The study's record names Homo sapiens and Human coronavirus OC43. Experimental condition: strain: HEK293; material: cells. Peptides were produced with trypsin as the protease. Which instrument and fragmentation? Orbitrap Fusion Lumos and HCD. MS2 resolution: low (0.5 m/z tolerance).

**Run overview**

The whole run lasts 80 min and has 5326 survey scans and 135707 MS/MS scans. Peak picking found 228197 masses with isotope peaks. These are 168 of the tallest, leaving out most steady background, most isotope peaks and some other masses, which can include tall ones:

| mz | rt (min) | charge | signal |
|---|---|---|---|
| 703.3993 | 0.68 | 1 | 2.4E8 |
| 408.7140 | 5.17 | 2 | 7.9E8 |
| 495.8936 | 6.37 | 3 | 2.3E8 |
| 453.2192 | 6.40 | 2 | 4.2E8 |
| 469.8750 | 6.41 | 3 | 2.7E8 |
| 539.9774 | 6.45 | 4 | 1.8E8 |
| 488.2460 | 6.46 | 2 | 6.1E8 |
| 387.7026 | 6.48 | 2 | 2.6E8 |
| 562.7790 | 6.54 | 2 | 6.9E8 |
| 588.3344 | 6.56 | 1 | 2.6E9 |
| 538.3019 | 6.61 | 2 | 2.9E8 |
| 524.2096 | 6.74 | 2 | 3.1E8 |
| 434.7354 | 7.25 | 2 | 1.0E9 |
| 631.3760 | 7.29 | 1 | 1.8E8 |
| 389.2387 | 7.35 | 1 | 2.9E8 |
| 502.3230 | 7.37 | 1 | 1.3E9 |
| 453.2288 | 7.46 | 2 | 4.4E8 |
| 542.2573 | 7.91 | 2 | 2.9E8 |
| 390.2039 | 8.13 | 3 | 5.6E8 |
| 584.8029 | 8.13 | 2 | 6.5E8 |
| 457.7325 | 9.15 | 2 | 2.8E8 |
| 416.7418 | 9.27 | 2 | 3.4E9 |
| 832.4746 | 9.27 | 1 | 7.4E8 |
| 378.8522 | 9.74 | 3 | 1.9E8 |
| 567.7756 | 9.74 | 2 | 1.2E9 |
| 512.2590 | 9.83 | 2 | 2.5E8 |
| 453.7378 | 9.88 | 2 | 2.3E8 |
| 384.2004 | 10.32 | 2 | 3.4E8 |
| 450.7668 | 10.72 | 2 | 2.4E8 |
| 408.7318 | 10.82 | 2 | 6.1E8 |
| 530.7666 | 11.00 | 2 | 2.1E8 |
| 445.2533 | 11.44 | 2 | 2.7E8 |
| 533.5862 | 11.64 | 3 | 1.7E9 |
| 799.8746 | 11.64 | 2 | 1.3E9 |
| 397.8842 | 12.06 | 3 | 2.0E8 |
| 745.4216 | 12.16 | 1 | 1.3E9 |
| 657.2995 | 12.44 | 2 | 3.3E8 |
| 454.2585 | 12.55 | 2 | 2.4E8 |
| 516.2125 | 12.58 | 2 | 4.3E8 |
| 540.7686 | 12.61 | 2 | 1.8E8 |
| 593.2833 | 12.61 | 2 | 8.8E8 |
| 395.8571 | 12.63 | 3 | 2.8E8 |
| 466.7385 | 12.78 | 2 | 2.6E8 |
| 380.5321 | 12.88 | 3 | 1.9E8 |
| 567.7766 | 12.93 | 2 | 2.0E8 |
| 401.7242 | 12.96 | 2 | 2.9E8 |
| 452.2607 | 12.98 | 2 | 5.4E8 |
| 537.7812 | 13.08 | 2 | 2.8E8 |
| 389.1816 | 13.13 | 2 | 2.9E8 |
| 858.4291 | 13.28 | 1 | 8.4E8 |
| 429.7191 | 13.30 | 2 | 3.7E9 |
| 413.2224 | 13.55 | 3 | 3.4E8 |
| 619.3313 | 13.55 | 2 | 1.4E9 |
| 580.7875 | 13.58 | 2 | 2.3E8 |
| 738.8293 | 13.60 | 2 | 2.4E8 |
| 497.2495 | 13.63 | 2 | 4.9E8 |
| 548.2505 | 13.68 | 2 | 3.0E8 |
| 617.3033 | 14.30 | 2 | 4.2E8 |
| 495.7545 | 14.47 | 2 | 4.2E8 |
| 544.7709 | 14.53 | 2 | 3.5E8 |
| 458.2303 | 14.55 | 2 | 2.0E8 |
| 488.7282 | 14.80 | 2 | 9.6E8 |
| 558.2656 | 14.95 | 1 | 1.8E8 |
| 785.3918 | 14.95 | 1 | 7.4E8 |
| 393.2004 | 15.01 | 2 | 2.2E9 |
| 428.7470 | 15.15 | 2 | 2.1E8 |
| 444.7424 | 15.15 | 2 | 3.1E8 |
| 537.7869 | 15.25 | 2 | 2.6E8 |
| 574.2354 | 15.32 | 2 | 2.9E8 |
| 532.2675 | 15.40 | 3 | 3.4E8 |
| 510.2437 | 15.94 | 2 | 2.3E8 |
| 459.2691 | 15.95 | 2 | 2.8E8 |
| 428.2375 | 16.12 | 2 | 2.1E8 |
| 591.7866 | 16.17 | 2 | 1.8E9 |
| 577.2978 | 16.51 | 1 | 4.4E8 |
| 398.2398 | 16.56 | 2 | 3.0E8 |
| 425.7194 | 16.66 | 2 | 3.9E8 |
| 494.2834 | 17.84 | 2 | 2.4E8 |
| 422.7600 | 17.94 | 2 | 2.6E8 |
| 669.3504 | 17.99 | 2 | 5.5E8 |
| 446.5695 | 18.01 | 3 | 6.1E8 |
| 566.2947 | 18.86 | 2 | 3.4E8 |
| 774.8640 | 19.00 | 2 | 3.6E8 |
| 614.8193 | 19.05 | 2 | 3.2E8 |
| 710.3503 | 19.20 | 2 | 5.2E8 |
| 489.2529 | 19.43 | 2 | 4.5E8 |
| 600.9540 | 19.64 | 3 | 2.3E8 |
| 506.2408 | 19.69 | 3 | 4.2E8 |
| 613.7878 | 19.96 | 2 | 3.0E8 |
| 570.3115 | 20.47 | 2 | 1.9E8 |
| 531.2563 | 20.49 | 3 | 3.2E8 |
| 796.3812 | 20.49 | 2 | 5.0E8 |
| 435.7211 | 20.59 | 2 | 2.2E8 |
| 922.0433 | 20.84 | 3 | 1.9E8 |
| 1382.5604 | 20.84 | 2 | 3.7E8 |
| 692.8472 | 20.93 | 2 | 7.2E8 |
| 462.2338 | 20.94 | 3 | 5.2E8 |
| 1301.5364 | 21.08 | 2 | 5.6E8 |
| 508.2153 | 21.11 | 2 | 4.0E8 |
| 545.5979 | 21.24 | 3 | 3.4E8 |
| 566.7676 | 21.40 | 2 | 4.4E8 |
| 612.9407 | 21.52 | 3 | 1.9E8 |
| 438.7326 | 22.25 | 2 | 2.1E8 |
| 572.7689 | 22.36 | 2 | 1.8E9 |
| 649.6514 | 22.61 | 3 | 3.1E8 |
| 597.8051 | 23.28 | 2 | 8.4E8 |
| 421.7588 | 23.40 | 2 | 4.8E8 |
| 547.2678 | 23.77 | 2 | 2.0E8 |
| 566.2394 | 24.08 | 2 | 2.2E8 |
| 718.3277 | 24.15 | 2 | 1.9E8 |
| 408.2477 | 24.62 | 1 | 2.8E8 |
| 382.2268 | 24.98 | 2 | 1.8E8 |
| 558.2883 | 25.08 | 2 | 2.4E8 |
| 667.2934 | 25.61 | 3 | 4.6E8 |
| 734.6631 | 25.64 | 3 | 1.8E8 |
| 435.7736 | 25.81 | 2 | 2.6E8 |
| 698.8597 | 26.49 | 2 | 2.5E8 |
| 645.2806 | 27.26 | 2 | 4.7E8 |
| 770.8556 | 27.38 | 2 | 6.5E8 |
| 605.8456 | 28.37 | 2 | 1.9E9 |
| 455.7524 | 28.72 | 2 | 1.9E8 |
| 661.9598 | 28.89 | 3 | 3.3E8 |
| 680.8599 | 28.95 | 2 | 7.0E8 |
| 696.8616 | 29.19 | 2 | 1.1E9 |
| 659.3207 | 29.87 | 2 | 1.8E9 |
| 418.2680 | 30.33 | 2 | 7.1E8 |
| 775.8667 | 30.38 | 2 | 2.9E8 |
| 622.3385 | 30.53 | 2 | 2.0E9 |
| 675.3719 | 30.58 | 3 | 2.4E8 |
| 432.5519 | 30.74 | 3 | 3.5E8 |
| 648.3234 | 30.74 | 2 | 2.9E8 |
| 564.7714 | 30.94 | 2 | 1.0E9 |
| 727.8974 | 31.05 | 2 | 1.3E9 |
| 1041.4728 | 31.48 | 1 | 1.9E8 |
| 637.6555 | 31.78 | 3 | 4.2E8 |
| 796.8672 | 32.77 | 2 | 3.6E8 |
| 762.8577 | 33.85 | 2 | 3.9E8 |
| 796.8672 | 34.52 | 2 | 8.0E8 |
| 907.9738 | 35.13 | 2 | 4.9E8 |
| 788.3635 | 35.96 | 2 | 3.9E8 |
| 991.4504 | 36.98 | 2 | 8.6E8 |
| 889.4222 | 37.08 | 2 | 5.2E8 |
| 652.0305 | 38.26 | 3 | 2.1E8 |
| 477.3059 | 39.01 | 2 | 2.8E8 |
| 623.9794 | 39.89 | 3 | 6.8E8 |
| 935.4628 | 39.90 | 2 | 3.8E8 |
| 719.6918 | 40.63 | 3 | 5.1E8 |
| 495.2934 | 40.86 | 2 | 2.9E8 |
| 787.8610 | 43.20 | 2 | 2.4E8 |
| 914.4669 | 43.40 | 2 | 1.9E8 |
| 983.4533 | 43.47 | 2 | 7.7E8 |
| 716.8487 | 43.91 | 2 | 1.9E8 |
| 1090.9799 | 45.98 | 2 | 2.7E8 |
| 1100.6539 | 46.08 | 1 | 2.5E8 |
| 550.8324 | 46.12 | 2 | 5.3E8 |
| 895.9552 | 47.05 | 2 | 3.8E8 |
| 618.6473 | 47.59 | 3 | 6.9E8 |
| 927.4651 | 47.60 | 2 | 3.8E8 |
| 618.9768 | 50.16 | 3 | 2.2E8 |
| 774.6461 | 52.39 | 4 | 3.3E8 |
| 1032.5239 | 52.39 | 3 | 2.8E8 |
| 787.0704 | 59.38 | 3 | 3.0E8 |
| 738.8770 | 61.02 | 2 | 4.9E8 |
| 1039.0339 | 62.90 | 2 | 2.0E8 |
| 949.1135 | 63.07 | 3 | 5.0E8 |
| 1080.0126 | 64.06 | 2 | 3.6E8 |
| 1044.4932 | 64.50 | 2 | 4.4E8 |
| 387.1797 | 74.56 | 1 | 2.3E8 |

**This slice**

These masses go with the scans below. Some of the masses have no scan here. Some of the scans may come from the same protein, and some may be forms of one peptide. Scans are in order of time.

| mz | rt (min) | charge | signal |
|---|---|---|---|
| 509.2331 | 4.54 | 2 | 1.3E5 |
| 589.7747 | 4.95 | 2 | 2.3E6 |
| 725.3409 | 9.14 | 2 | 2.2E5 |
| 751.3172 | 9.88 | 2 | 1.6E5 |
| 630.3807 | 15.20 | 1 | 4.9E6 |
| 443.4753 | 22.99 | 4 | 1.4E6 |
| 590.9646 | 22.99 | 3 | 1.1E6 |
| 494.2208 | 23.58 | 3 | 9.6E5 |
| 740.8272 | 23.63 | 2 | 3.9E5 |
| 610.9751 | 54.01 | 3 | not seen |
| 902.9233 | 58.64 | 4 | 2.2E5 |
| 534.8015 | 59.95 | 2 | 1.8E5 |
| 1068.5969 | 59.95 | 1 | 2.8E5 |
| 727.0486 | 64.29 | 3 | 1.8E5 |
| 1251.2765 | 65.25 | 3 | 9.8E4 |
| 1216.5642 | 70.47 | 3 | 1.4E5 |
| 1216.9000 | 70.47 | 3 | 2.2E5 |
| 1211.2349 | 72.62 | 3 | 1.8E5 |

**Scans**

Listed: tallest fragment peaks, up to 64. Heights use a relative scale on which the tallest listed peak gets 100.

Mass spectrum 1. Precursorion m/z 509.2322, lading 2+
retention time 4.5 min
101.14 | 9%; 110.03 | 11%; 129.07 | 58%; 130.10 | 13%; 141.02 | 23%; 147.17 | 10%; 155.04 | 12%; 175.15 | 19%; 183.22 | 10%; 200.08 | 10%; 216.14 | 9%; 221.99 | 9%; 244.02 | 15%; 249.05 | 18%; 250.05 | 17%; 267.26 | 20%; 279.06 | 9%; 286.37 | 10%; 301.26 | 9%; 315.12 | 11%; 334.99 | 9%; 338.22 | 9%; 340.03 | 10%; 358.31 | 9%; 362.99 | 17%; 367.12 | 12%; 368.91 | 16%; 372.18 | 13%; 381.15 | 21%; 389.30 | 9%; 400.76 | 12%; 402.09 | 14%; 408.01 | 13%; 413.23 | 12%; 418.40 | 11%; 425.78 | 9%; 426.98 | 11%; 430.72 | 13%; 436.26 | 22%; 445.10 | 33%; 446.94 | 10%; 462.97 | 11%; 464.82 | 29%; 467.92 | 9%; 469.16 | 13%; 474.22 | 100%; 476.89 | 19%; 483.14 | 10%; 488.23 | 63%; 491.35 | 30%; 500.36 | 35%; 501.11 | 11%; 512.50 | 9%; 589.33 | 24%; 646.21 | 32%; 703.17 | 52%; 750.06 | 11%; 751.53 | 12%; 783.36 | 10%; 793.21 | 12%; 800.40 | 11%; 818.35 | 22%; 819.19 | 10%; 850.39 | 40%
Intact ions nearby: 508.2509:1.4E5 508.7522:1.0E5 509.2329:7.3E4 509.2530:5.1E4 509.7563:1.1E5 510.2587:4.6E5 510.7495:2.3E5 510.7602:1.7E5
Top hit: AGADGGTPTDR
Confidence: 0.99
What each peak is:
101.14 | 9% <a2>; 110.03 | 11% <?>; 129.07 | 58% <b2>; 130.10 | 13% <?>; 141.02 | 23% <?>; 147.17 | 10% <?>; 155.04 | 12% <?>; 175.15 | 19% <y1>; 183.22 | 10% <?>; 200.08 | 10% <b3>; 216.14 | 9% <?>; 221.99 | 9% <?>; 244.02 | 15% <?>; 249.05 | 18% <?>; 250.05 | 17% <?>; 267.26 | 20% <?>; 279.06 | 9% <?>; 286.37 | 10% <?>; 301.26 | 9% <?>; 315.12 | 11% <b4>; 334.99 | 9% <?>; 338.22 | 9% <?>; 340.03 | 10% <?>; 358.31 | 9% <?>; 362.99 | 17% <?>; 367.12 | 12% <?>; 368.91 | 16% <?>; 372.18 | 13% <b5>; 381.15 | 21% <?>; 389.30 | 9% <?>; 400.76 | 12% <?>; 402.09 | 14% <?>; 408.01 | 13% <?>; 413.23 | 12% <?>; 418.40 | 11% <?>; 425.78 | 9% <?>; 426.98 | 11% <?>; 430.72 | 13% <?>; 436.26 | 22% <?>; 445.10 | 33% <y9^2>; 446.94 | 10% <?>; 462.97 | 11% <?>; 464.82 | 29% <?>; 467.92 | 9% <?>; 469.16 | 13% <?>; 474.22 | 100% <?>; 476.89 | 19% <?>; 483.14 | 10% <?>; 488.23 | 63% <y4>; 491.35 | 30% <?>; 500.36 | 35% <precursor-H2O^2>; 501.11 | 11% <?>; 512.50 | 9% <?>; 589.33 | 24% <y5>; 646.21 | 32% <y6>; 703.17 | 52% <y7>; 750.06 | 11% <?>; 751.53 | 12% <?>; 783.36 | 10% <?>; 793.21 | 12% <?>; 800.40 | 11% <?>; 818.35 | 22% <y8>; 819.19 | 10% <y8 isotope>; 850.39 | 40% <?>

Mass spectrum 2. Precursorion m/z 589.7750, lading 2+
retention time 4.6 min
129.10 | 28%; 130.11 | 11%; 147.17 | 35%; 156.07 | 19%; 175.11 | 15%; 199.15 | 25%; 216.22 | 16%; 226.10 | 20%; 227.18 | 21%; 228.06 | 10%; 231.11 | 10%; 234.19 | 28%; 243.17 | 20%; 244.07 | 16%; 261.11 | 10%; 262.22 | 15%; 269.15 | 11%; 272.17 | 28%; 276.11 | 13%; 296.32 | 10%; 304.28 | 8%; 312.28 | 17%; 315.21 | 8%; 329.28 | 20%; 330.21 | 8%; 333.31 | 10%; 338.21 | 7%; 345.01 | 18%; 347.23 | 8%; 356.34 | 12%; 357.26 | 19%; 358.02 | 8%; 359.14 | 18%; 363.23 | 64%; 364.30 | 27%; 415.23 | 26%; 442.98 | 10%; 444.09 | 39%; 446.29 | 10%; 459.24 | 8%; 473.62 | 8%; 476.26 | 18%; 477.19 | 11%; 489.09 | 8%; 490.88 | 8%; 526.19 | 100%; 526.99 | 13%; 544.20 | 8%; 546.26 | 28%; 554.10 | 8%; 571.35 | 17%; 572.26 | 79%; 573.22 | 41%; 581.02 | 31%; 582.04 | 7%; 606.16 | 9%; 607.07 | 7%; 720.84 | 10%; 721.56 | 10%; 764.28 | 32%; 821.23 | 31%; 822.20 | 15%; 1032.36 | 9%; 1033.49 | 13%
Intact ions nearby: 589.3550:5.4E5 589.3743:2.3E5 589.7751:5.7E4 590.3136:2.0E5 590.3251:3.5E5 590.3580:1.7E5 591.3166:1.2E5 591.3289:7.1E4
Top hit: GREEYEGPNK
Confidence: 0.75
Could also be: QLDSKGDC[Carbamidomethyl]QK [0.15]
The fragments do not clearly separate these candidates.
What each peak is for the leading candidate:
129.10 | 28% <y1-H2O>; 130.11 | 11% <?>; 147.17 | 35% <y1>; 156.07 | 19% <?>; 175.11 | 15% <?>; 199.15 | 25% <?>; 216.22 | 16% <?>; 226.10 | 20% <?>; 227.18 | 21% <?>; 228.06 | 10% <?>; 231.11 | 10% <?>; 234.19 | 28% <?>; 243.17 | 20% <y2-H2O>; 244.07 | 16% <?>; 261.11 | 10% <y2>; 262.22 | 15% <?>; 269.15 | 11% <?>; 272.17 | 28% <?>; 276.11 | 13% <?>; 296.32 | 10% <?>; 304.28 | 8% <?>; 312.28 | 17% <?>; 315.21 | 8% <a3>; 329.28 | 20% <?>; 330.21 | 8% <?>; 333.31 | 10% <?>; 338.21 | 7% <?>; 345.01 | 18% <?>; 347.23 | 8% <?>; 356.34 | 12% <?>; 357.26 | 19% <?>; 358.02 | 8% <?>; 359.14 | 18% <?>; 363.23 | 64% <?>; 364.30 | 27% <?>; 415.23 | 26% <y4>; 442.98 | 10% <?>; 444.09 | 39% <?>; 446.29 | 10% <?>; 459.24 | 8% <?>; 473.62 | 8% <?>; 476.26 | 18% <?>; 477.19 | 11% <?>; 489.09 | 8% <?>; 490.88 | 8% <?>; 526.19 | 100% <?>; 526.99 | 13% <?>; 544.20 | 8% <y5>; 546.26 | 28% <?>; 554.10 | 8% <?>; 571.35 | 17% <?>; 572.26 | 79% <?>; 573.22 | 41% <?>; 581.02 | 31% <precursor-H2O^2>; 582.04 | 7% <?>; 606.16 | 9% <?>; 607.07 | 7% <?>; 720.84 | 10% <?>; 721.56 | 10% <?>; 764.28 | 32% <b6>; 821.23 | 31% <b7>; 822.20 | 15% <b7 isotope>; 1032.36 | 9% <b9>; 1033.49 | 13% <?>

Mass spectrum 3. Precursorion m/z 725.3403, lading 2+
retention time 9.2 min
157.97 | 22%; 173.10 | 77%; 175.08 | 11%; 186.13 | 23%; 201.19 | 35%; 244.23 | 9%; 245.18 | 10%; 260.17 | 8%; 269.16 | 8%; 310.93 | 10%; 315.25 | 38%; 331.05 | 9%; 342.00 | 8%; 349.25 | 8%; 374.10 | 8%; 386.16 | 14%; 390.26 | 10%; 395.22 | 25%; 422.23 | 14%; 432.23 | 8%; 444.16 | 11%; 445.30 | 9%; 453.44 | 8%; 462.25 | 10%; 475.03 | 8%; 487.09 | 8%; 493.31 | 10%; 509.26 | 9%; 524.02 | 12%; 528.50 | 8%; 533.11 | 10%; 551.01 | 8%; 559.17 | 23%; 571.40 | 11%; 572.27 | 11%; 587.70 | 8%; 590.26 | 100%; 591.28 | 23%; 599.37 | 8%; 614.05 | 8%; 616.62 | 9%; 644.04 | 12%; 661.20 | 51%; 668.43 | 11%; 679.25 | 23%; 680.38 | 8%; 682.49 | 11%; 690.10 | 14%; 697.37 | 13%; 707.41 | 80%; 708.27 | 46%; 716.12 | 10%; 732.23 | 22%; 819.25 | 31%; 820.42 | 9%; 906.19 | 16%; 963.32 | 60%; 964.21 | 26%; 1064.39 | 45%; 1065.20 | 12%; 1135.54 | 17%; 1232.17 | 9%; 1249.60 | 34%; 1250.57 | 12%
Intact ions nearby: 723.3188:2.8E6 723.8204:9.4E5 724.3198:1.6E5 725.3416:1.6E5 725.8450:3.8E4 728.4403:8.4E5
Top hit: TVNATGSSAAPGSSDK
Confidence: 0.99
What each peak is:
157.97 | 22% <?>; 173.10 | 77% <a2>; 175.08 | 11% <?>; 186.13 | 23% <?>; 201.19 | 35% <b2>; 244.23 | 9% <?>; 245.18 | 10% <?>; 260.17 | 8% <?>; 269.16 | 8% <?>; 310.93 | 10% <?>; 315.25 | 38% <b3>; 331.05 | 9% <y3-H2O>; 342.00 | 8% <?>; 349.25 | 8% <y3>; 374.10 | 8% <?>; 386.16 | 14% <b4>; 390.26 | 10% <?>; 395.22 | 25% <?>; 422.23 | 14% <?>; 432.23 | 8% <?>; 444.16 | 11% <?>; 445.30 | 9% <?>; 453.44 | 8% <?>; 462.25 | 10% <?>; 475.03 | 8% <?>; 487.09 | 8% <b5>; 493.31 | 10% <y5>; 509.26 | 9% <?>; 524.02 | 12% <?>; 528.50 | 8% <?>; 533.11 | 10% <?>; 551.01 | 8% <?>; 559.17 | 23% <?>; 571.40 | 11% <?>; 572.27 | 11% <y6-H2O>; 587.70 | 8% <?>; 590.26 | 100% <y6>; 591.28 | 23% <y6 isotope>; 599.37 | 8% <?>; 614.05 | 8% <b7-NH3>; 616.62 | 9% <?>; 644.04 | 12% <?>; 661.20 | 51% <y7>; 668.43 | 11% <?>; 679.25 | 23% <?>; 680.38 | 8% <?>; 682.49 | 11% <?>; 690.10 | 14% <?>; 697.37 | 13% <?>; 707.41 | 80% <?>; 708.27 | 46% <?>; 716.12 | 10% <precursor-H2O^2>; 732.23 | 22% <y8>; 819.25 | 31% <y9>; 820.42 | 9% <y9 isotope>; 906.19 | 16% <y10>; 963.32 | 60% <y11>; 964.21 | 26% <y11 isotope>; 1064.39 | 45% <y12>; 1065.20 | 12% <y12 isotope>; 1135.54 | 17% <y13>; 1232.17 | 9% <?>; 1249.60 | 34% <y14>; 1250.57 | 12% <y14 isotope>

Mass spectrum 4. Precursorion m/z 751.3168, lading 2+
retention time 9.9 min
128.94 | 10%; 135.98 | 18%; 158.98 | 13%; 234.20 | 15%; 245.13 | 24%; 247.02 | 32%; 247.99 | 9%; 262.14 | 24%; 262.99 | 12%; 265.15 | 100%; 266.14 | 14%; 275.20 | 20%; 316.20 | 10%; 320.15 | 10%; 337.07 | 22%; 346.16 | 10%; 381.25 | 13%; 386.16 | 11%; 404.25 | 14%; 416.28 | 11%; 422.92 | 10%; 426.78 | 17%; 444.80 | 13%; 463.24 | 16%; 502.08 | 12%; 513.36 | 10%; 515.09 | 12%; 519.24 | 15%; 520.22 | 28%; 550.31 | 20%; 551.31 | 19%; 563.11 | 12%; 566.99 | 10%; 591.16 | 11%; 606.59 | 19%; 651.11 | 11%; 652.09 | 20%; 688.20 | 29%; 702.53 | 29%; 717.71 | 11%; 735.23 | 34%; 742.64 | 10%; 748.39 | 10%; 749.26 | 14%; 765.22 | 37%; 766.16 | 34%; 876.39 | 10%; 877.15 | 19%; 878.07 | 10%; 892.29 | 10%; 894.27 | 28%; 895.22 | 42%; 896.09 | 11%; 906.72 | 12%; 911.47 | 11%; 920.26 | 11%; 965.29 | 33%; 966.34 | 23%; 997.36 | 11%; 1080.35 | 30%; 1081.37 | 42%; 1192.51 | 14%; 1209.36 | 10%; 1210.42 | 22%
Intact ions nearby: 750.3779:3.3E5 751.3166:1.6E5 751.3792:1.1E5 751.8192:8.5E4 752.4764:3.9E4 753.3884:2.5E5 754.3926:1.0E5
Top hit: EYEDAENTSTQSK
Confidence: 0.99
What each peak is:
128.94 | 10% <y1-H2O>; 135.98 | 18% <imm(Y)>; 158.98 | 13% <?>; 234.20 | 15% <?>; 245.13 | 24% <?>; 247.02 | 32% <?>; 247.99 | 9% <?>; 262.14 | 24% <?>; 262.99 | 12% <?>; 265.15 | 100% <a2>; 266.14 | 14% <?>; 275.20 | 20% <?>; 316.20 | 10% <?>; 320.15 | 10% <?>; 337.07 | 22% <?>; 346.16 | 10% <?>; 381.25 | 13% <?>; 386.16 | 11% <?>; 404.25 | 14% <?>; 416.28 | 11% <?>; 422.92 | 10% <?>; 426.78 | 17% <?>; 444.80 | 13% <?>; 463.24 | 16% <y4>; 502.08 | 12% <?>; 513.36 | 10% <?>; 515.09 | 12% <?>; 519.24 | 15% <?>; 520.22 | 28% <?>; 550.31 | 20% <?>; 551.31 | 19% <?>; 563.11 | 12% <?>; 566.99 | 10% <?>; 591.16 | 11% <?>; 606.59 | 19% <?>; 651.11 | 11% <y6>; 652.09 | 20% <?>; 688.20 | 29% <?>; 702.53 | 29% <?>; 717.71 | 11% <?>; 735.23 | 34% <?>; 742.64 | 10% <?>; 748.39 | 10% <?>; 749.26 | 14% <?>; 765.22 | 37% <y7>; 766.16 | 34% <?>; 876.39 | 10% <?>; 877.15 | 19% <?>; 878.07 | 10% <?>; 892.29 | 10% <?>; 894.27 | 28% <y8>; 895.22 | 42% <?>; 896.09 | 11% <?>; 906.72 | 12% <?>; 911.47 | 11% <?>; 920.26 | 11% <?>; 965.29 | 33% <y9>; 966.34 | 23% <y9 isotope>; 997.36 | 11% <?>; 1080.35 | 30% <y10>; 1081.37 | 42% <?>; 1192.51 | 14% <?>; 1209.36 | 10% <y11>; 1210.42 | 22% <?>

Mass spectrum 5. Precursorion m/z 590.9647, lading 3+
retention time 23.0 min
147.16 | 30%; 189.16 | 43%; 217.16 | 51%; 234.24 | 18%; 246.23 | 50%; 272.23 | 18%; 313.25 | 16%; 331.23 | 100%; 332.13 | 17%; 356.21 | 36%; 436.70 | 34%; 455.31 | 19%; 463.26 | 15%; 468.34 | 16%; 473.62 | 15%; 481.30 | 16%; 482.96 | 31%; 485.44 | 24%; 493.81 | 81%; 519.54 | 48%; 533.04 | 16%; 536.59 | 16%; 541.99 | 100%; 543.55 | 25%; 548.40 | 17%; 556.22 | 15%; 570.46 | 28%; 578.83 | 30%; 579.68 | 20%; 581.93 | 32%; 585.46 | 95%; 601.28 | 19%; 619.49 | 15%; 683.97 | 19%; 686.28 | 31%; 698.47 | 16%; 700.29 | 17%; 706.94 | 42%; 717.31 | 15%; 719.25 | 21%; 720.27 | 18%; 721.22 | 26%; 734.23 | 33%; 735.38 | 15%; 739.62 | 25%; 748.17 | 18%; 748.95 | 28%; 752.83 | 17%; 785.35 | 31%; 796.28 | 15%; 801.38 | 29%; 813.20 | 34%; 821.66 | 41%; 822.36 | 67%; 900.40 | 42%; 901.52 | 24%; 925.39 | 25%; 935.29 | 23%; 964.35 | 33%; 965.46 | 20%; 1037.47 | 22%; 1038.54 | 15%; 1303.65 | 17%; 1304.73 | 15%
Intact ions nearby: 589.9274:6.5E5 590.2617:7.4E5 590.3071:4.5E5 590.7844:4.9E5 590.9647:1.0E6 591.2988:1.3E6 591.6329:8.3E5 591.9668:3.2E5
Top hit: KFEESIHDVAFHPSK
Confidence: 0.99
What each peak is:
147.16 | 30% <y1>; 189.16 | 43% <?>; 217.16 | 51% <?>; 234.24 | 18% <y2>; 246.23 | 50% <?>; 272.23 | 18% <?>; 313.25 | 16% <?>; 331.23 | 100% <y3>; 332.13 | 17% <?>; 356.21 | 36% <?>; 436.70 | 34% <b7^2>; 455.31 | 19% <?>; 463.26 | 15% <?>; 468.34 | 16% <y4>; 473.62 | 15% <?>; 481.30 | 16% <?>; 482.96 | 31% <?>; 485.44 | 24% <?>; 493.81 | 81% <b8^2>; 519.54 | 48% <y9^2>; 533.04 | 16% <?>; 536.59 | 16% <?>; 541.99 | 100% <?>; 543.55 | 25% <b9^2>; 548.40 | 17% <y14^3>; 556.22 | 15% <?>; 570.46 | 28% <?>; 578.83 | 30% <b10^2>; 579.68 | 20% <?>; 581.93 | 32% <?>; 585.46 | 95% <?>; 601.28 | 19% <?>; 619.49 | 15% <y11^2>; 683.97 | 19% <y12^2>; 686.28 | 31% <y6>; 698.47 | 16% <?>; 700.29 | 17% <?>; 706.94 | 42% <?>; 717.31 | 15% <b6-NH3>; 719.25 | 21% <?>; 720.27 | 18% <?>; 721.22 | 26% <b12^2>; 734.23 | 33% <b6>; 735.38 | 15% <b6 isotope>; 739.62 | 25% <?>; 748.17 | 18% <y13^2>; 748.95 | 28% <?>; 752.83 | 17% <?>; 785.35 | 31% <y7>; 796.28 | 15% <?>; 801.38 | 29% <?>; 813.20 | 34% <b14^2>; 821.66 | 41% <?>; 822.36 | 67% <y14^2>; 900.40 | 42% <y8>; 901.52 | 24% <y8 isotope>; 925.39 | 25% <?>; 935.29 | 23% <?>; 964.35 | 33% <?>; 965.46 | 20% <?>; 1037.47 | 22% <y9>; 1038.54 | 15% <y9 isotope>; 1303.65 | 17% <b11>; 1304.73 | 15% <b11 isotope>

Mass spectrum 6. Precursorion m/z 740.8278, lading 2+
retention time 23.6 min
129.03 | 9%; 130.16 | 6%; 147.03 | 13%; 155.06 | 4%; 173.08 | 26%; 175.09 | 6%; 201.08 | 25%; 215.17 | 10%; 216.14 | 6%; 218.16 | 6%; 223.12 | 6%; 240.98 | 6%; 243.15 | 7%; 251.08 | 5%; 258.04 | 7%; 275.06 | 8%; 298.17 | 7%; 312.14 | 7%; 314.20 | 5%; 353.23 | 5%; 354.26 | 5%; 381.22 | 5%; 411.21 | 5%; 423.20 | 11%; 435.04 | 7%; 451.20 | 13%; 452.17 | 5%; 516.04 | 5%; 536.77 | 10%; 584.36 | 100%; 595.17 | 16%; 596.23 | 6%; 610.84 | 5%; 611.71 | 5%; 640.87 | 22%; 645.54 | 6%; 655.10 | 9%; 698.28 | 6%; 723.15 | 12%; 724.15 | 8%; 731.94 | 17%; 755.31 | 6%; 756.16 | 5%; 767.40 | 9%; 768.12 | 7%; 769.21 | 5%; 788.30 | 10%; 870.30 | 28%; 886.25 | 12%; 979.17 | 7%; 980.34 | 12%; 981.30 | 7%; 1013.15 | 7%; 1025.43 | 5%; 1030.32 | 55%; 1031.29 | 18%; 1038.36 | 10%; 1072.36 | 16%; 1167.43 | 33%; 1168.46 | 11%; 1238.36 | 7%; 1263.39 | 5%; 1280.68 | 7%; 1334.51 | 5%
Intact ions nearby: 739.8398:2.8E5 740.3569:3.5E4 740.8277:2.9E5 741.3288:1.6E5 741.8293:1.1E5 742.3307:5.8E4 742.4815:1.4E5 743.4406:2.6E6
Top hit: SLLHC[Carbamidomethyl]FQC[Carbamidomethyl]C[Carbamidomethyl]GAK
Confidence: 0.99
What each peak is:
129.03 | 9% <y1-H2O>; 130.16 | 6% <?>; 147.03 | 13% <y1>; 155.06 | 4% <?>; 173.08 | 26% <a2>; 175.09 | 6% <?>; 201.08 | 25% <b2>; 215.17 | 10% <?>; 216.14 | 6% <?>; 218.16 | 6% <y2>; 223.12 | 6% <?>; 240.98 | 6% <?>; 243.15 | 7% <?>; 251.08 | 5% <?>; 258.04 | 7% <y3-NH3>; 275.06 | 8% <y3>; 298.17 | 7% <?>; 312.14 | 7% <?>; 314.20 | 5% <b3>; 353.23 | 5% <?>; 354.26 | 5% <?>; 381.22 | 5% <?>; 411.21 | 5% <?>; 423.20 | 11% <a4>; 435.04 | 7% <?>; 451.20 | 13% <b4>; 452.17 | 5% <b4 isotope>; 516.04 | 5% <?>; 536.77 | 10% <?>; 584.36 | 100% <y9^2>; 595.17 | 16% <y5>; 596.23 | 6% <y5 isotope>; 610.84 | 5% <?>; 611.71 | 5% <?>; 640.87 | 22% <y10^2>; 645.54 | 6% <?>; 655.10 | 9% <?>; 698.28 | 6% <?>; 723.15 | 12% <y6>; 724.15 | 8% <?>; 731.94 | 17% <precursor-H2O^2>; 755.31 | 6% <?>; 756.16 | 5% <?>; 767.40 | 9% <?>; 768.12 | 7% <?>; 769.21 | 5% <?>; 788.30 | 10% <?>; 870.30 | 28% <y7>; 886.25 | 12% <b7>; 979.17 | 7% <?>; 980.34 | 12% <?>; 981.30 | 7% <?>; 1013.15 | 7% <?>; 1025.43 | 5% <?>; 1030.32 | 55% <y8>; 1031.29 | 18% <y8 isotope>; 1038.36 | 10% <?>; 1072.36 | 16% <?>; 1167.43 | 33% <y9>; 1168.46 | 11% <y9 isotope>; 1238.36 | 7% <?>; 1263.39 | 5% <?>; 1280.68 | 7% <?>; 1334.51 | 5% <b11>

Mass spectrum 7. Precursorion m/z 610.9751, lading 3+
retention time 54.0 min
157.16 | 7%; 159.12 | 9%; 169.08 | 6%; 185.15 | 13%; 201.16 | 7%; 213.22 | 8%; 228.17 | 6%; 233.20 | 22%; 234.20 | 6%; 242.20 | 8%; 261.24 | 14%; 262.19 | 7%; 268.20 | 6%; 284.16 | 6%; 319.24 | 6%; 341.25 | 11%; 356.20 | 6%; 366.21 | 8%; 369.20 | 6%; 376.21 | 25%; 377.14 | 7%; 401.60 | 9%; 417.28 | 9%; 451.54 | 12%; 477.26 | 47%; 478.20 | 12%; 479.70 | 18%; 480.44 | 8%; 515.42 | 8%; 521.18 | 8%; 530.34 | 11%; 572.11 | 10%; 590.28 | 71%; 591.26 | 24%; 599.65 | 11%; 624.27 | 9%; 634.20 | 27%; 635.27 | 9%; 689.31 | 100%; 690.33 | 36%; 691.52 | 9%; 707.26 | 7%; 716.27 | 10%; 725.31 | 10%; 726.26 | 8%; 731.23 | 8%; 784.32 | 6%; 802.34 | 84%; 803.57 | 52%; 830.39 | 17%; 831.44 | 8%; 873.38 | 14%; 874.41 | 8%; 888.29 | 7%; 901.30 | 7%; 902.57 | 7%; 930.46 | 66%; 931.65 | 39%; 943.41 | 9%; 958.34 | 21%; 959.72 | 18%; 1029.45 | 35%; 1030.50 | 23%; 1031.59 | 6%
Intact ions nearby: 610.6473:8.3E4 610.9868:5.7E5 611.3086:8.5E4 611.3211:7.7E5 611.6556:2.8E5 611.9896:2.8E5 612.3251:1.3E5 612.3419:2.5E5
Top hit: unassigned

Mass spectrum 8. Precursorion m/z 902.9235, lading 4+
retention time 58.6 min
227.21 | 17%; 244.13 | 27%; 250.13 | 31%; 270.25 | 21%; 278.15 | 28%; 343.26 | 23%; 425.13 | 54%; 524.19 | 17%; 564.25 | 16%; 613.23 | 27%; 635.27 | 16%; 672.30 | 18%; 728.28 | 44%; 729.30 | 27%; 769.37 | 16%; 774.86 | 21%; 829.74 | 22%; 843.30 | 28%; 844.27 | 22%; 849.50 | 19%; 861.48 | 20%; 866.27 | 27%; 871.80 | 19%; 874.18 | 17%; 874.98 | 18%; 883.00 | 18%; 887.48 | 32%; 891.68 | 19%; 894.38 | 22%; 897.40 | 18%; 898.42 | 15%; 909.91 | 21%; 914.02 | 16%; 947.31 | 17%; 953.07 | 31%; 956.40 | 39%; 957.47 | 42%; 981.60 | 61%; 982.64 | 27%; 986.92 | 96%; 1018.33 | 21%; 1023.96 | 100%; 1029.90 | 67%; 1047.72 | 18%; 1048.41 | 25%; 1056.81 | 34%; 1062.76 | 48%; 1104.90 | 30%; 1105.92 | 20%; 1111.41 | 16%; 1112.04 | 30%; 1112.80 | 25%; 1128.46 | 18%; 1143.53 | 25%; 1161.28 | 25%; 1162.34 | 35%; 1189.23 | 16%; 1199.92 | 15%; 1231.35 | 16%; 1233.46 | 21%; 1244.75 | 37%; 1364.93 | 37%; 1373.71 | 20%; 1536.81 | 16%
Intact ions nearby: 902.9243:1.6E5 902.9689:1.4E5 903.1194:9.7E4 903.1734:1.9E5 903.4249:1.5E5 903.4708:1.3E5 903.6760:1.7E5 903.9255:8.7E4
Top hit: NYM[Oxidation]VQTEDQYVFIHEALLEAATC[Carbamidomethyl]GHTEVPAR
Confidence: 0.99
What each peak is:
227.21 | 17% <?>; 244.13 | 27% <?>; 250.13 | 31% <a2>; 270.25 | 21% <?>; 278.15 | 28% <b2>; 343.26 | 23% <y3>; 425.13 | 54% <b3>; 524.19 | 17% <b4>; 564.25 | 16% <y10^2>; 613.23 | 27% <?>; 635.27 | 16% <b5-NH3 or y12^2>; 672.30 | 18% <y6>; 728.28 | 44% <?>; 729.30 | 27% <?>; 769.37 | 16% <?>; 774.86 | 21% <?>; 829.74 | 22% <?>; 843.30 | 28% <?>; 844.27 | 22% <?>; 849.50 | 19% <y8-NH3>; 861.48 | 20% <?>; 866.27 | 27% <y8>; 871.80 | 19% <y23^3>; 874.18 | 17% <?>; 874.98 | 18% <?>; 883.00 | 18% <?>; 887.48 | 32% <?>; 891.68 | 19% <?>; 894.38 | 22% <?>; 897.40 | 18% <?>; 898.42 | 15% <?>; 909.91 | 21% <y24^3>; 914.02 | 16% <?>; 947.31 | 17% <?>; 953.07 | 31% <y25^3>; 956.40 | 39% <?>; 957.47 | 42% <b15^2>; 981.60 | 61% <y18^2>; 982.64 | 27% <?>; 986.92 | 96% <y26^3>; 1018.33 | 21% <?>; 1023.96 | 100% <?>; 1029.90 | 67% <?>; 1047.72 | 18% <?>; 1048.41 | 25% <?>; 1056.81 | 34% <b27^3>; 1062.76 | 48% <?>; 1104.90 | 30% <?>; 1105.92 | 20% <?>; 1111.41 | 16% <?>; 1112.04 | 30% <y20^2>; 1112.80 | 25% <?>; 1128.46 | 18% <?>; 1143.53 | 25% <?>; 1161.28 | 25% <y21^2>; 1162.34 | 35% <?>; 1189.23 | 16% <?>; 1199.92 | 15% <?>; 1231.35 | 16% <?>; 1233.46 | 21% <?>; 1244.75 | 37% <?>; 1364.93 | 37% <?>; 1373.71 | 20% <?>; 1536.81 | 16% <?>

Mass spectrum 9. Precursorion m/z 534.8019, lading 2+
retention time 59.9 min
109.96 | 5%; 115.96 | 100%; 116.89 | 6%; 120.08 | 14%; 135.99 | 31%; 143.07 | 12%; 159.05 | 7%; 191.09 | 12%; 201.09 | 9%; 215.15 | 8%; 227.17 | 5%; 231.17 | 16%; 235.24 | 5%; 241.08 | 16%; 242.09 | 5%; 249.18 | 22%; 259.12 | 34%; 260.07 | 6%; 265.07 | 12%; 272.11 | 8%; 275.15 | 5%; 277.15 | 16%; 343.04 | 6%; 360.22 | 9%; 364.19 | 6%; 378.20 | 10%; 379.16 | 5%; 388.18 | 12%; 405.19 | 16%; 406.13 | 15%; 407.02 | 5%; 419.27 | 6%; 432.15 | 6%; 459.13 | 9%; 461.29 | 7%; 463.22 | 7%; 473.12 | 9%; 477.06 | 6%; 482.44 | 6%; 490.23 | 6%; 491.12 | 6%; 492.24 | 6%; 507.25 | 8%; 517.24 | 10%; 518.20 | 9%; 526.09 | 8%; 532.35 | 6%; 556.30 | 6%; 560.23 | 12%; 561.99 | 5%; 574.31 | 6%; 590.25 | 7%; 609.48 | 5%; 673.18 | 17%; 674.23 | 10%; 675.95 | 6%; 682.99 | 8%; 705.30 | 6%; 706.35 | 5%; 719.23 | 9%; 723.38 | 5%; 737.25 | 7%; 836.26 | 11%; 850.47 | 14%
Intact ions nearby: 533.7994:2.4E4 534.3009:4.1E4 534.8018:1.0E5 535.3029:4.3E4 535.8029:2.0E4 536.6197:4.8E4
Top hit: LYTLVTYVP
Confidence: 0.98
What each peak is:
109.96 | 5% <?>; 115.96 | 100% <y1>; 116.89 | 6% <?>; 120.08 | 14% <?>; 135.99 | 31% <imm(Y)>; 143.07 | 12% <?>; 159.05 | 7% <?>; 191.09 | 12% <?>; 201.09 | 9% <?>; 215.15 | 8% <y2>; 227.17 | 5% <?>; 231.17 | 16% <?>; 235.24 | 5% <?>; 241.08 | 16% <?>; 242.09 | 5% <?>; 249.18 | 22% <a2>; 259.12 | 34% <b2-H2O>; 260.07 | 6% <?>; 265.07 | 12% <?>; 272.11 | 8% <?>; 275.15 | 5% <?>; 277.15 | 16% <b2>; 343.04 | 6% <?>; 360.22 | 9% <b3-H2O or y3-H2O>; 364.19 | 6% <?>; 378.20 | 10% <y3 or b3>; 379.16 | 5% <?>; 388.18 | 12% <?>; 405.19 | 16% <?>; 406.13 | 15% <?>; 407.02 | 5% <?>; 419.27 | 6% <?>; 432.15 | 6% <?>; 459.13 | 9% <?>; 461.29 | 7% <y4-H2O>; 463.22 | 7% <?>; 473.12 | 9% <?>; 477.06 | 6% <?>; 482.44 | 6% <?>; 490.23 | 6% <?>; 491.12 | 6% <?>; 492.24 | 6% <?>; 507.25 | 8% <?>; 517.24 | 10% <?>; 518.20 | 9% <?>; 526.09 | 8% <precursor-H2O^2>; 532.35 | 6% <?>; 556.30 | 6% <?>; 560.23 | 12% <y5-H2O>; 561.99 | 5% <?>; 574.31 | 6% <?>; 590.25 | 7% <b5>; 609.48 | 5% <?>; 673.18 | 17% <?>; 674.23 | 10% <?>; 675.95 | 6% <?>; 682.99 | 8% <?>; 705.30 | 6% <?>; 706.35 | 5% <?>; 719.23 | 9% <?>; 723.38 | 5% <?>; 737.25 | 7% <?>; 836.26 | 11% <?>; 850.47 | 14% <?>

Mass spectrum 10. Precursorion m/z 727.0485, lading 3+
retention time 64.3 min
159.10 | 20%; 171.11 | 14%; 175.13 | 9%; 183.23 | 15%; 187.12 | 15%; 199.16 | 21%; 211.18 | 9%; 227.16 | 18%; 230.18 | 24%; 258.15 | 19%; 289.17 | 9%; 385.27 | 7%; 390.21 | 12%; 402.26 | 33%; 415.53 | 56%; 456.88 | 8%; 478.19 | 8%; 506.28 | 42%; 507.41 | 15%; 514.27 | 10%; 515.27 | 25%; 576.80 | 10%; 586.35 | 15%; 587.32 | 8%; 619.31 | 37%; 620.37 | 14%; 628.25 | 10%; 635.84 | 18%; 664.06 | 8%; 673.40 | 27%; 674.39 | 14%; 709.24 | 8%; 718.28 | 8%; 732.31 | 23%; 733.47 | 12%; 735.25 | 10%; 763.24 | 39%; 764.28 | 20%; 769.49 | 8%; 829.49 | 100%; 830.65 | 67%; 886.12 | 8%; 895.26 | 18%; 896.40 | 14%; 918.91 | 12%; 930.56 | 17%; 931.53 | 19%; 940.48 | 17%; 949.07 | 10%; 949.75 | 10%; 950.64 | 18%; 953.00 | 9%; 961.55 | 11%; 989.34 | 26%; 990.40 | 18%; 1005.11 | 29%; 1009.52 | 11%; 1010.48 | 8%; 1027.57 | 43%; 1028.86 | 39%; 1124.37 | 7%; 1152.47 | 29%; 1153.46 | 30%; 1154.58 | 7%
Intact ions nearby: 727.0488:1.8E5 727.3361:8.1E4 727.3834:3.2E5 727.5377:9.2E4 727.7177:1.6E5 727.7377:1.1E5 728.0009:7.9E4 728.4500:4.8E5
Top hit: AWPDHGVPEYPTPILAFLR
Confidence: 0.99
What each peak is:
159.10 | 20% <imm(W)>; 171.11 | 14% <?>; 175.13 | 9% <y1>; 183.23 | 15% <?>; 187.12 | 15% <?>; 199.16 | 21% <?>; 211.18 | 9% <?>; 227.16 | 18% <?>; 230.18 | 24% <?>; 258.15 | 19% <b2>; 289.17 | 9% <?>; 385.27 | 7% <?>; 390.21 | 12% <?>; 402.26 | 33% <?>; 415.53 | 56% <y7^2>; 456.88 | 8% <y8-H2O^2>; 478.19 | 8% <?>; 506.28 | 42% <y4>; 507.41 | 15% <y4 isotope>; 514.27 | 10% <y9^2>; 515.27 | 25% <?>; 576.80 | 10% <b10^2>; 586.35 | 15% <?>; 587.32 | 8% <?>; 619.31 | 37% <y5>; 620.37 | 14% <y5 isotope>; 628.25 | 10% <?>; 635.84 | 18% <?>; 664.06 | 8% <b6>; 673.40 | 27% <?>; 674.39 | 14% <?>; 709.24 | 8% <y12^2>; 718.28 | 8% <?>; 732.31 | 23% <y6>; 733.47 | 12% <y6 isotope>; 735.25 | 10% <?>; 763.24 | 39% <b7>; 764.28 | 20% <b7 isotope>; 769.49 | 8% <?>; 829.49 | 100% <y7>; 830.65 | 67% <y7 isotope>; 886.12 | 8% <?>; 895.26 | 18% <?>; 896.40 | 14% <?>; 918.91 | 12% <?>; 930.56 | 17% <y8>; 931.53 | 19% <?>; 940.48 | 17% <?>; 949.07 | 10% <?>; 949.75 | 10% <?>; 950.64 | 18% <?>; 953.00 | 9% <?>; 961.55 | 11% <y17^2>; 989.34 | 26% <b9>; 990.40 | 18% <b9 isotope>; 1005.11 | 29% <?>; 1009.52 | 11% <y9-H2O>; 1010.48 | 8% <y9-H2O isotope>; 1027.57 | 43% <y9>; 1028.86 | 39% <?>; 1124.37 | 7% <?>; 1152.47 | 29% <b10>; 1153.46 | 30% <?>; 1154.58 | 7% <?>

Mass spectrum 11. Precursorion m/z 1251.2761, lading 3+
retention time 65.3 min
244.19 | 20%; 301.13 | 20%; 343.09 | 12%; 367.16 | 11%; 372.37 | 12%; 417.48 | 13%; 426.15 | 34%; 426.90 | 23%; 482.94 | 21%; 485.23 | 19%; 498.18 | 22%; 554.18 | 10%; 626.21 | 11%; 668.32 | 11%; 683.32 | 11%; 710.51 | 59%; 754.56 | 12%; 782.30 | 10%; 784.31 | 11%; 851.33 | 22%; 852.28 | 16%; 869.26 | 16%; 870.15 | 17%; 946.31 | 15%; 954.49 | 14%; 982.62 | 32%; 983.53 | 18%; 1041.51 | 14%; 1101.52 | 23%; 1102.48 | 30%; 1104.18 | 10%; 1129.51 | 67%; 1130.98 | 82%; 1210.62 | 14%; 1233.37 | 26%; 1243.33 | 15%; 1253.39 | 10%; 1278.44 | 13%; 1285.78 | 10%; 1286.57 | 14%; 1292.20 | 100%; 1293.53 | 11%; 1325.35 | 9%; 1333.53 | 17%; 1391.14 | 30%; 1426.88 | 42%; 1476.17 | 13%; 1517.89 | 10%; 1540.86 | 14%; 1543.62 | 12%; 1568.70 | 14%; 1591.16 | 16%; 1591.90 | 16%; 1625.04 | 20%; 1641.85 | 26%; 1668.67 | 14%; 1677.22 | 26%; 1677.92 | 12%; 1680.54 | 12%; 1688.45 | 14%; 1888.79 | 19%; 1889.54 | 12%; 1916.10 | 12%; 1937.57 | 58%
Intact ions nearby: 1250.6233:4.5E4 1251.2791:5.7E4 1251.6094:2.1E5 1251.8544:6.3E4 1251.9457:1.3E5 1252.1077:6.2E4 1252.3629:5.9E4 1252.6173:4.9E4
Top hit: GENVATTEVADTVGLVDFVQEVNVYGVHVPDHEGR
Confidence: 0.90
What each peak is:
244.19 | 20% <?>; 301.13 | 20% <b3>; 343.09 | 12% <y3-H2O>; 367.16 | 11% <?>; 372.37 | 12% <?>; 417.48 | 13% <?>; 426.15 | 34% <?>; 426.90 | 23% <?>; 482.94 | 21% <?>; 485.23 | 19% <?>; 498.18 | 22% <y4>; 554.18 | 10% <b6-H2O>; 626.21 | 11% <?>; 668.32 | 11% <?>; 683.32 | 11% <?>; 710.51 | 59% <y6>; 754.56 | 12% <?>; 782.30 | 10% <?>; 784.31 | 11% <b8-H2O>; 851.33 | 22% <?>; 852.28 | 16% <?>; 869.26 | 16% <?>; 870.15 | 17% <?>; 946.31 | 15% <y8>; 954.49 | 14% <b10-H2O>; 982.62 | 32% <?>; 983.53 | 18% <?>; 1041.51 | 14% <y18^2>; 1101.52 | 23% <?>; 1102.48 | 30% <y10>; 1104.18 | 10% <?>; 1129.51 | 67% <?>; 1130.98 | 82% <?>; 1210.62 | 14% <?>; 1233.37 | 26% <y22^2>; 1243.33 | 15% <?>; 1253.39 | 10% <?>; 1278.44 | 13% <?>; 1285.78 | 10% <?>; 1286.57 | 14% <?>; 1292.20 | 100% <?>; 1293.53 | 11% <?>; 1325.35 | 9% <?>; 1333.53 | 17% <y24^2>; 1391.14 | 30% <y25^2>; 1426.88 | 42% <?>; 1476.17 | 13% <y27^2>; 1517.89 | 10% <?>; 1540.86 | 14% <?>; 1543.62 | 12% <?>; 1568.70 | 14% <?>; 1591.16 | 16% <y29^2>; 1591.90 | 16% <?>; 1625.04 | 20% <?>; 1641.85 | 26% <?>; 1668.67 | 14% <?>; 1677.22 | 26% <y31^2>; 1677.92 | 12% <?>; 1680.54 | 12% <?>; 1688.45 | 14% <?>; 1888.79 | 19% <?>; 1889.54 | 12% <?>; 1916.10 | 12% <?>; 1937.57 | 58% <?>

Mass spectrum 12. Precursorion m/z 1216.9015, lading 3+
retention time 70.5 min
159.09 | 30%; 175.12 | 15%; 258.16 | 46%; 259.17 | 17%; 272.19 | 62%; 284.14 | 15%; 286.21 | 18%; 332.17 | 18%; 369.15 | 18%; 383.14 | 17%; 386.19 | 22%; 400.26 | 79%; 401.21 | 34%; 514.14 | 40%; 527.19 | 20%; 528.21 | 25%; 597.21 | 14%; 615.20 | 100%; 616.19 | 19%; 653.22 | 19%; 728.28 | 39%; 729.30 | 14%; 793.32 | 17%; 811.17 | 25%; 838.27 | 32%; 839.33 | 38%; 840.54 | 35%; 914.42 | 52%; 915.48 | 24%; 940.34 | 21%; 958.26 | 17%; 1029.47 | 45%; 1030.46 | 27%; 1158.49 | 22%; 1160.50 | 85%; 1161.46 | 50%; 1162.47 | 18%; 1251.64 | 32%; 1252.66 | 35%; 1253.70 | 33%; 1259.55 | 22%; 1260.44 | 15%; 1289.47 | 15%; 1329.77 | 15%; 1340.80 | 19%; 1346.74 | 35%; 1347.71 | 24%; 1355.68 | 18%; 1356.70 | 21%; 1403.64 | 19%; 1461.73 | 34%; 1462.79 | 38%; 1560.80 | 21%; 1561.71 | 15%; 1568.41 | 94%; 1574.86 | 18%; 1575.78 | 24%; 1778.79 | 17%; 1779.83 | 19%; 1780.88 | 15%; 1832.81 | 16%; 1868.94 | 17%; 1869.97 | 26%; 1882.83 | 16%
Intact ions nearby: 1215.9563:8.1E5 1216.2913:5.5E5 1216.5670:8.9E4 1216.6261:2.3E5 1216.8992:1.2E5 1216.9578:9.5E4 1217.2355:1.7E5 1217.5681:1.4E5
Top hit: GTPPDM[Oxidation]PVFTEQMIQQEQLDSVMDWLTNQPR picked at isotope +1
Confidence: 0.95
What each peak is:
159.09 | 30% <?>; 175.12 | 15% <y1>; 258.16 | 46% <?>; 259.17 | 17% <?>; 272.19 | 62% <y2>; 284.14 | 15% <?>; 286.21 | 18% <?>; 332.17 | 18% <?>; 369.15 | 18% <?>; 383.14 | 17% <y3-NH3>; 386.19 | 22% <?>; 400.26 | 79% <y3>; 401.21 | 34% <?>; 514.14 | 40% <y4>; 527.19 | 20% <?>; 528.21 | 25% <?>; 597.21 | 14% <b6-H2O or y5-H2O>; 615.20 | 100% <y5 or b6>; 616.19 | 19% <?>; 653.22 | 19% <?>; 728.28 | 39% <y6>; 729.30 | 14% <y6 isotope>; 793.32 | 17% <b8-H2O>; 811.17 | 25% <b8>; 838.27 | 32% <?>; 839.33 | 38% <?>; 840.54 | 35% <?>; 914.42 | 52% <y7>; 915.48 | 24% <y7 isotope>; 940.34 | 21% <b9-H2O>; 958.26 | 17% <b9>; 1029.47 | 45% <y8>; 1030.46 | 27% <y8 isotope>; 1158.49 | 22% <?>; 1160.50 | 85% <y9>; 1161.46 | 50% <y9 isotope>; 1162.47 | 18% <?>; 1251.64 | 32% <?>; 1252.66 | 35% <?>; 1253.70 | 33% <?>; 1259.55 | 22% <y10>; 1260.44 | 15% <y10 isotope>; 1289.47 | 15% <?>; 1329.77 | 15% <?>; 1340.80 | 19% <?>; 1346.74 | 35% <y11>; 1347.71 | 24% <y11 isotope>; 1355.68 | 18% <?>; 1356.70 | 21% <?>; 1403.64 | 19% <?>; 1461.73 | 34% <y12>; 1462.79 | 38% <y12 isotope>; 1560.80 | 21% <b14>; 1561.71 | 15% <b14 isotope>; 1568.41 | 94% <?>; 1574.86 | 18% <y13>; 1575.78 | 24% <?>; 1778.79 | 17% <?>; 1779.83 | 19% <?>; 1780.88 | 15% <?>; 1832.81 | 16% <?>; 1868.94 | 17% <?>; 1869.97 | 26% <?>; 1882.83 | 16% <?>

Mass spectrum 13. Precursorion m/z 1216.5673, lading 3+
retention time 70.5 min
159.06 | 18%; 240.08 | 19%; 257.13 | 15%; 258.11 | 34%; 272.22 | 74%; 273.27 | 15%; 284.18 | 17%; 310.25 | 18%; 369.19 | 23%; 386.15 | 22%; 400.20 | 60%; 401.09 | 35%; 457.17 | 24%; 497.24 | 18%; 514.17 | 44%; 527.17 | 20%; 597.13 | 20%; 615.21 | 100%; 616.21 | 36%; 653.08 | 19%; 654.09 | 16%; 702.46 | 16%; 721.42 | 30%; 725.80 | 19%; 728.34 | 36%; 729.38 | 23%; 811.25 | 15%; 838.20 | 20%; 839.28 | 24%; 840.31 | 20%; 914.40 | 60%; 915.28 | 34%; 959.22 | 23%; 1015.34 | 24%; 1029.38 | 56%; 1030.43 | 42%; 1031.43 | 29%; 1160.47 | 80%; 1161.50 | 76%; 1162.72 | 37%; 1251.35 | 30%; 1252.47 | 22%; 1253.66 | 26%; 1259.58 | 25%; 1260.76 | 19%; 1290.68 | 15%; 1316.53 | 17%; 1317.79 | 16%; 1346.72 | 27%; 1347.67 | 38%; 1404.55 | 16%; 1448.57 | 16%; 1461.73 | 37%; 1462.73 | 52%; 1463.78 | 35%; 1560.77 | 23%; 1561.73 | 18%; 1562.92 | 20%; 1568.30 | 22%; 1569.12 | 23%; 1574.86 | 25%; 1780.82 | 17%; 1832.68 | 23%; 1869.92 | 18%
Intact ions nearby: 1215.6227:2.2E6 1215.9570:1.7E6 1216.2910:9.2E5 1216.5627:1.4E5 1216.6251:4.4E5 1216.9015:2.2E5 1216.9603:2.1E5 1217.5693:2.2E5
Top hit: GTPPDM[Oxidation]PVFTEQMIQQEQLDSVMDWLTNQPR
Confidence: 0.95
What each peak is:
159.06 | 18% <?>; 240.08 | 19% <?>; 257.13 | 15% <?>; 258.11 | 34% <?>; 272.22 | 74% <y2>; 273.27 | 15% <?>; 284.18 | 17% <?>; 310.25 | 18% <?>; 369.19 | 23% <?>; 386.15 | 22% <?>; 400.20 | 60% <y3>; 401.09 | 35% <?>; 457.17 | 24% <?>; 497.24 | 18% <y4-NH3>; 514.17 | 44% <y4>; 527.17 | 20% <?>; 597.13 | 20% <b6-H2O or y5-H2O>; 615.21 | 100% <y5 or b6>; 616.21 | 36% <?>; 653.08 | 19% <?>; 654.09 | 16% <?>; 702.46 | 16% <?>; 721.42 | 30% <?>; 725.80 | 19% <?>; 728.34 | 36% <y6>; 729.38 | 23% <?>; 811.25 | 15% <b8>; 838.20 | 20% <?>; 839.28 | 24% <?>; 840.31 | 20% <?>; 914.40 | 60% <y7>; 915.28 | 34% <y7 isotope>; 959.22 | 23% <?>; 1015.34 | 24% <?>; 1029.38 | 56% <y8>; 1030.43 | 42% <y8 isotope>; 1031.43 | 29% <?>; 1160.47 | 80% <y9>; 1161.50 | 76% <?>; 1162.72 | 37% <?>; 1251.35 | 30% <?>; 1252.47 | 22% <?>; 1253.66 | 26% <?>; 1259.58 | 25% <y10>; 1260.76 | 19% <y10 isotope>; 1290.68 | 15% <?>; 1316.53 | 17% <b12>; 1317.79 | 16% <?>; 1346.72 | 27% <y11>; 1347.67 | 38% <?>; 1404.55 | 16% <?>; 1448.57 | 16% <?>; 1461.73 | 37% <y12>; 1462.73 | 52% <?>; 1463.78 | 35% <?>; 1560.77 | 23% <b14>; 1561.73 | 18% <b14 isotope>; 1562.92 | 20% <?>; 1568.30 | 22% <?>; 1569.12 | 23% <?>; 1574.86 | 25% <y13>; 1780.82 | 17% <?>; 1832.68 | 23% <?>; 1869.92 | 18% <?>

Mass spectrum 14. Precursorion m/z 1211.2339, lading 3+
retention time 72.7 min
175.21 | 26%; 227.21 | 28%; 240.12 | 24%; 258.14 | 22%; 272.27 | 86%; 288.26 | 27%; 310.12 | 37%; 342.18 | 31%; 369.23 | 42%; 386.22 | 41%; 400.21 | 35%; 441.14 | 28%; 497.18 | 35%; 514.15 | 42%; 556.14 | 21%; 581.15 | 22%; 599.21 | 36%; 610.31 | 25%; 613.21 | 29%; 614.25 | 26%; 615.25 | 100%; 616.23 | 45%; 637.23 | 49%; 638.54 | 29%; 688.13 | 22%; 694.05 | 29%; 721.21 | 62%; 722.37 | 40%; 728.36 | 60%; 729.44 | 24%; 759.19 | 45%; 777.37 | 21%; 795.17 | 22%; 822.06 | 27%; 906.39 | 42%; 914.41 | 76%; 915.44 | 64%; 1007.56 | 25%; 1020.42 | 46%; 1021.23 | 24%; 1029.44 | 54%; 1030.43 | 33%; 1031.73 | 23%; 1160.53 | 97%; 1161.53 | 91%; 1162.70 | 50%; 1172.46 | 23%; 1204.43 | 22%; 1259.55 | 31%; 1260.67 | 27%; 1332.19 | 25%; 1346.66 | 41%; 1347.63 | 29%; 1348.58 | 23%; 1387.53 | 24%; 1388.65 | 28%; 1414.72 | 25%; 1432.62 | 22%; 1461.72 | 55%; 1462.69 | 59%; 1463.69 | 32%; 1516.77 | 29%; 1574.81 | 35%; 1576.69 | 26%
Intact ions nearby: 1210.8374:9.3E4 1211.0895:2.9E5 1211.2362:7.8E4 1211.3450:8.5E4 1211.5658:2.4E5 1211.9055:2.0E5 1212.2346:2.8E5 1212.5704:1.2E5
Relative to scan 13, this peptide measures about 16.00 Da lighter. Shared peaks include that scan's y6, y7, y8, y9, y10, y11, y12 and y13.
Top hit: GTPPDMPVFTEQMIQQEQLDSVMDWLTNQPR
Confidence: 0.99
What each peak is:
175.21 | 26% <y1>; 227.21 | 28% <?>; 240.12 | 24% <?>; 258.14 | 22% <y4^2>; 272.27 | 86% <y2>; 288.26 | 27% <?>; 310.12 | 37% <?>; 342.18 | 31% <?>; 369.23 | 42% <?>; 386.22 | 41% <?>; 400.21 | 35% <y3>; 441.14 | 28% <?>; 497.18 | 35% <y4-NH3>; 514.15 | 42% <y4>; 556.14 | 21% <?>; 581.15 | 22% <b6-H2O>; 599.21 | 36% <b6>; 610.31 | 25% <?>; 613.21 | 29% <?>; 614.25 | 26% <?>; 615.25 | 100% <y5>; 616.23 | 45% <y5 isotope>; 637.23 | 49% <?>; 638.54 | 29% <?>; 688.13 | 22% <?>; 694.05 | 29% <?>; 721.21 | 62% <?>; 722.37 | 40% <?>; 728.36 | 60% <y6>; 729.44 | 24% <y6 isotope>; 759.19 | 45% <?>; 777.37 | 21% <b8-H2O>; 795.17 | 22% <?>; 822.06 | 27% <?>; 906.39 | 42% <?>; 914.41 | 76% <y7>; 915.44 | 64% <?>; 1007.56 | 25% <?>; 1020.42 | 46% <b18-H2O^2>; 1021.23 | 24% <?>; 1029.44 | 54% <y8>; 1030.43 | 33% <y8 isotope>; 1031.73 | 23% <?>; 1160.53 | 97% <y9>; 1161.53 | 91% <?>; 1162.70 | 50% <?>; 1172.46 | 23% <b11>; 1204.43 | 22% <?>; 1259.55 | 31% <y10>; 1260.67 | 27% <y10 isotope>; 1332.19 | 25% <?>; 1346.66 | 41% <y11>; 1347.63 | 29% <y11 isotope>; 1348.58 | 23% <?>; 1387.53 | 24% <?>; 1388.65 | 28% <?>; 1414.72 | 25% <?>; 1432.62 | 22% <?>; 1461.72 | 55% <y12>; 1462.69 | 59% <y12 isotope>; 1463.69 | 32% <?>; 1516.77 | 29% <?>; 1574.81 | 35% <y13>; 1576.69 | 26% <?>

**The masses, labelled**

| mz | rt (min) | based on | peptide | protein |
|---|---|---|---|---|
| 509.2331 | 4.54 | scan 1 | AGADGGTPTDR | ZC3H4 |
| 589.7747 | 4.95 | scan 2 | GREEYEGPNK (uncertain) | - |
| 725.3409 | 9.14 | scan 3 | TVNATGSSAAPGSSDK | ZC3H4 |
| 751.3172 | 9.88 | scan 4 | EYEDAENTSTQSK | GKAP1 |
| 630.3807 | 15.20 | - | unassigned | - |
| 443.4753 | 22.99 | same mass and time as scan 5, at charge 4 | KFEESIHDVAFHPSK | STRN |
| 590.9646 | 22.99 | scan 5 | KFEESIHDVAFHPSK | STRN |
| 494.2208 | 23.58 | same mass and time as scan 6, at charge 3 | SLLHC[Carbamidomethyl]FQC[Carbamidomethyl]C[Carbamidomethyl]GAK | SLC27A2 |
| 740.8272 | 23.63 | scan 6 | SLLHC[Carbamidomethyl]FQC[Carbamidomethyl]C[Carbamidomethyl]GAK | SLC27A2 |
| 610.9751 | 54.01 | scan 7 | unassigned | - |
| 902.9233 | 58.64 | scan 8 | NYM[Oxidation]VQTEDQYVFIHEALLEAATC[Carbamidomethyl]GHTEVPAR | PTPRF |
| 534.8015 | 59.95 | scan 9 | LYTLVTYVP | RPL31 |
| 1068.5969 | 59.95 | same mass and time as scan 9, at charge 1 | LYTLVTYVP | RPL31 |
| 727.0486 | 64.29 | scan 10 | AWPDHGVPEYPTPILAFLR | PTPRF |
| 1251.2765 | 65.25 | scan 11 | GENVATTEVADTVGLVDFVQEVNVYGVHVPDHEGR | SLC27A2 |
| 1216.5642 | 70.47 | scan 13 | GTPPDM[Oxidation]PVFTEQMIQQEQLDSVMDWLTNQPR | a variant or close relative of NCLN |
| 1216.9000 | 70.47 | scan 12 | GTPPDM[Oxidation]PVFTEQMIQQEQLDSVMDWLTNQPR picked at isotope +1 | a variant or close relative of NCLN |
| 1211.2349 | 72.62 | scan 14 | GTPPDMPVFTEQMIQQEQLDSVMDWLTNQPR | a variant or close relative of NCLN |

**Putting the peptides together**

- Scans 1 and 3: 2 peptides of Zinc finger CCCH domain-containing protein 4 (ZC3H4, Q9UPT8). These scans cover residues 1052-1067 and 1204-1214 of its 1303 residues.
- Scans 6 and 11: 2 peptides of Long-chain fatty acid transport protein 2 (SLC27A2, O14975). These scans cover residues 142-153 and 489-523 of its 620 residues.
- Scans 8 and 10: 2 peptides of Receptor-type tyrosine-protein phosphatase F (PTPRF, P10586). These scans cover residues 1513-1531 and 1588-1618 of its 1907 residues.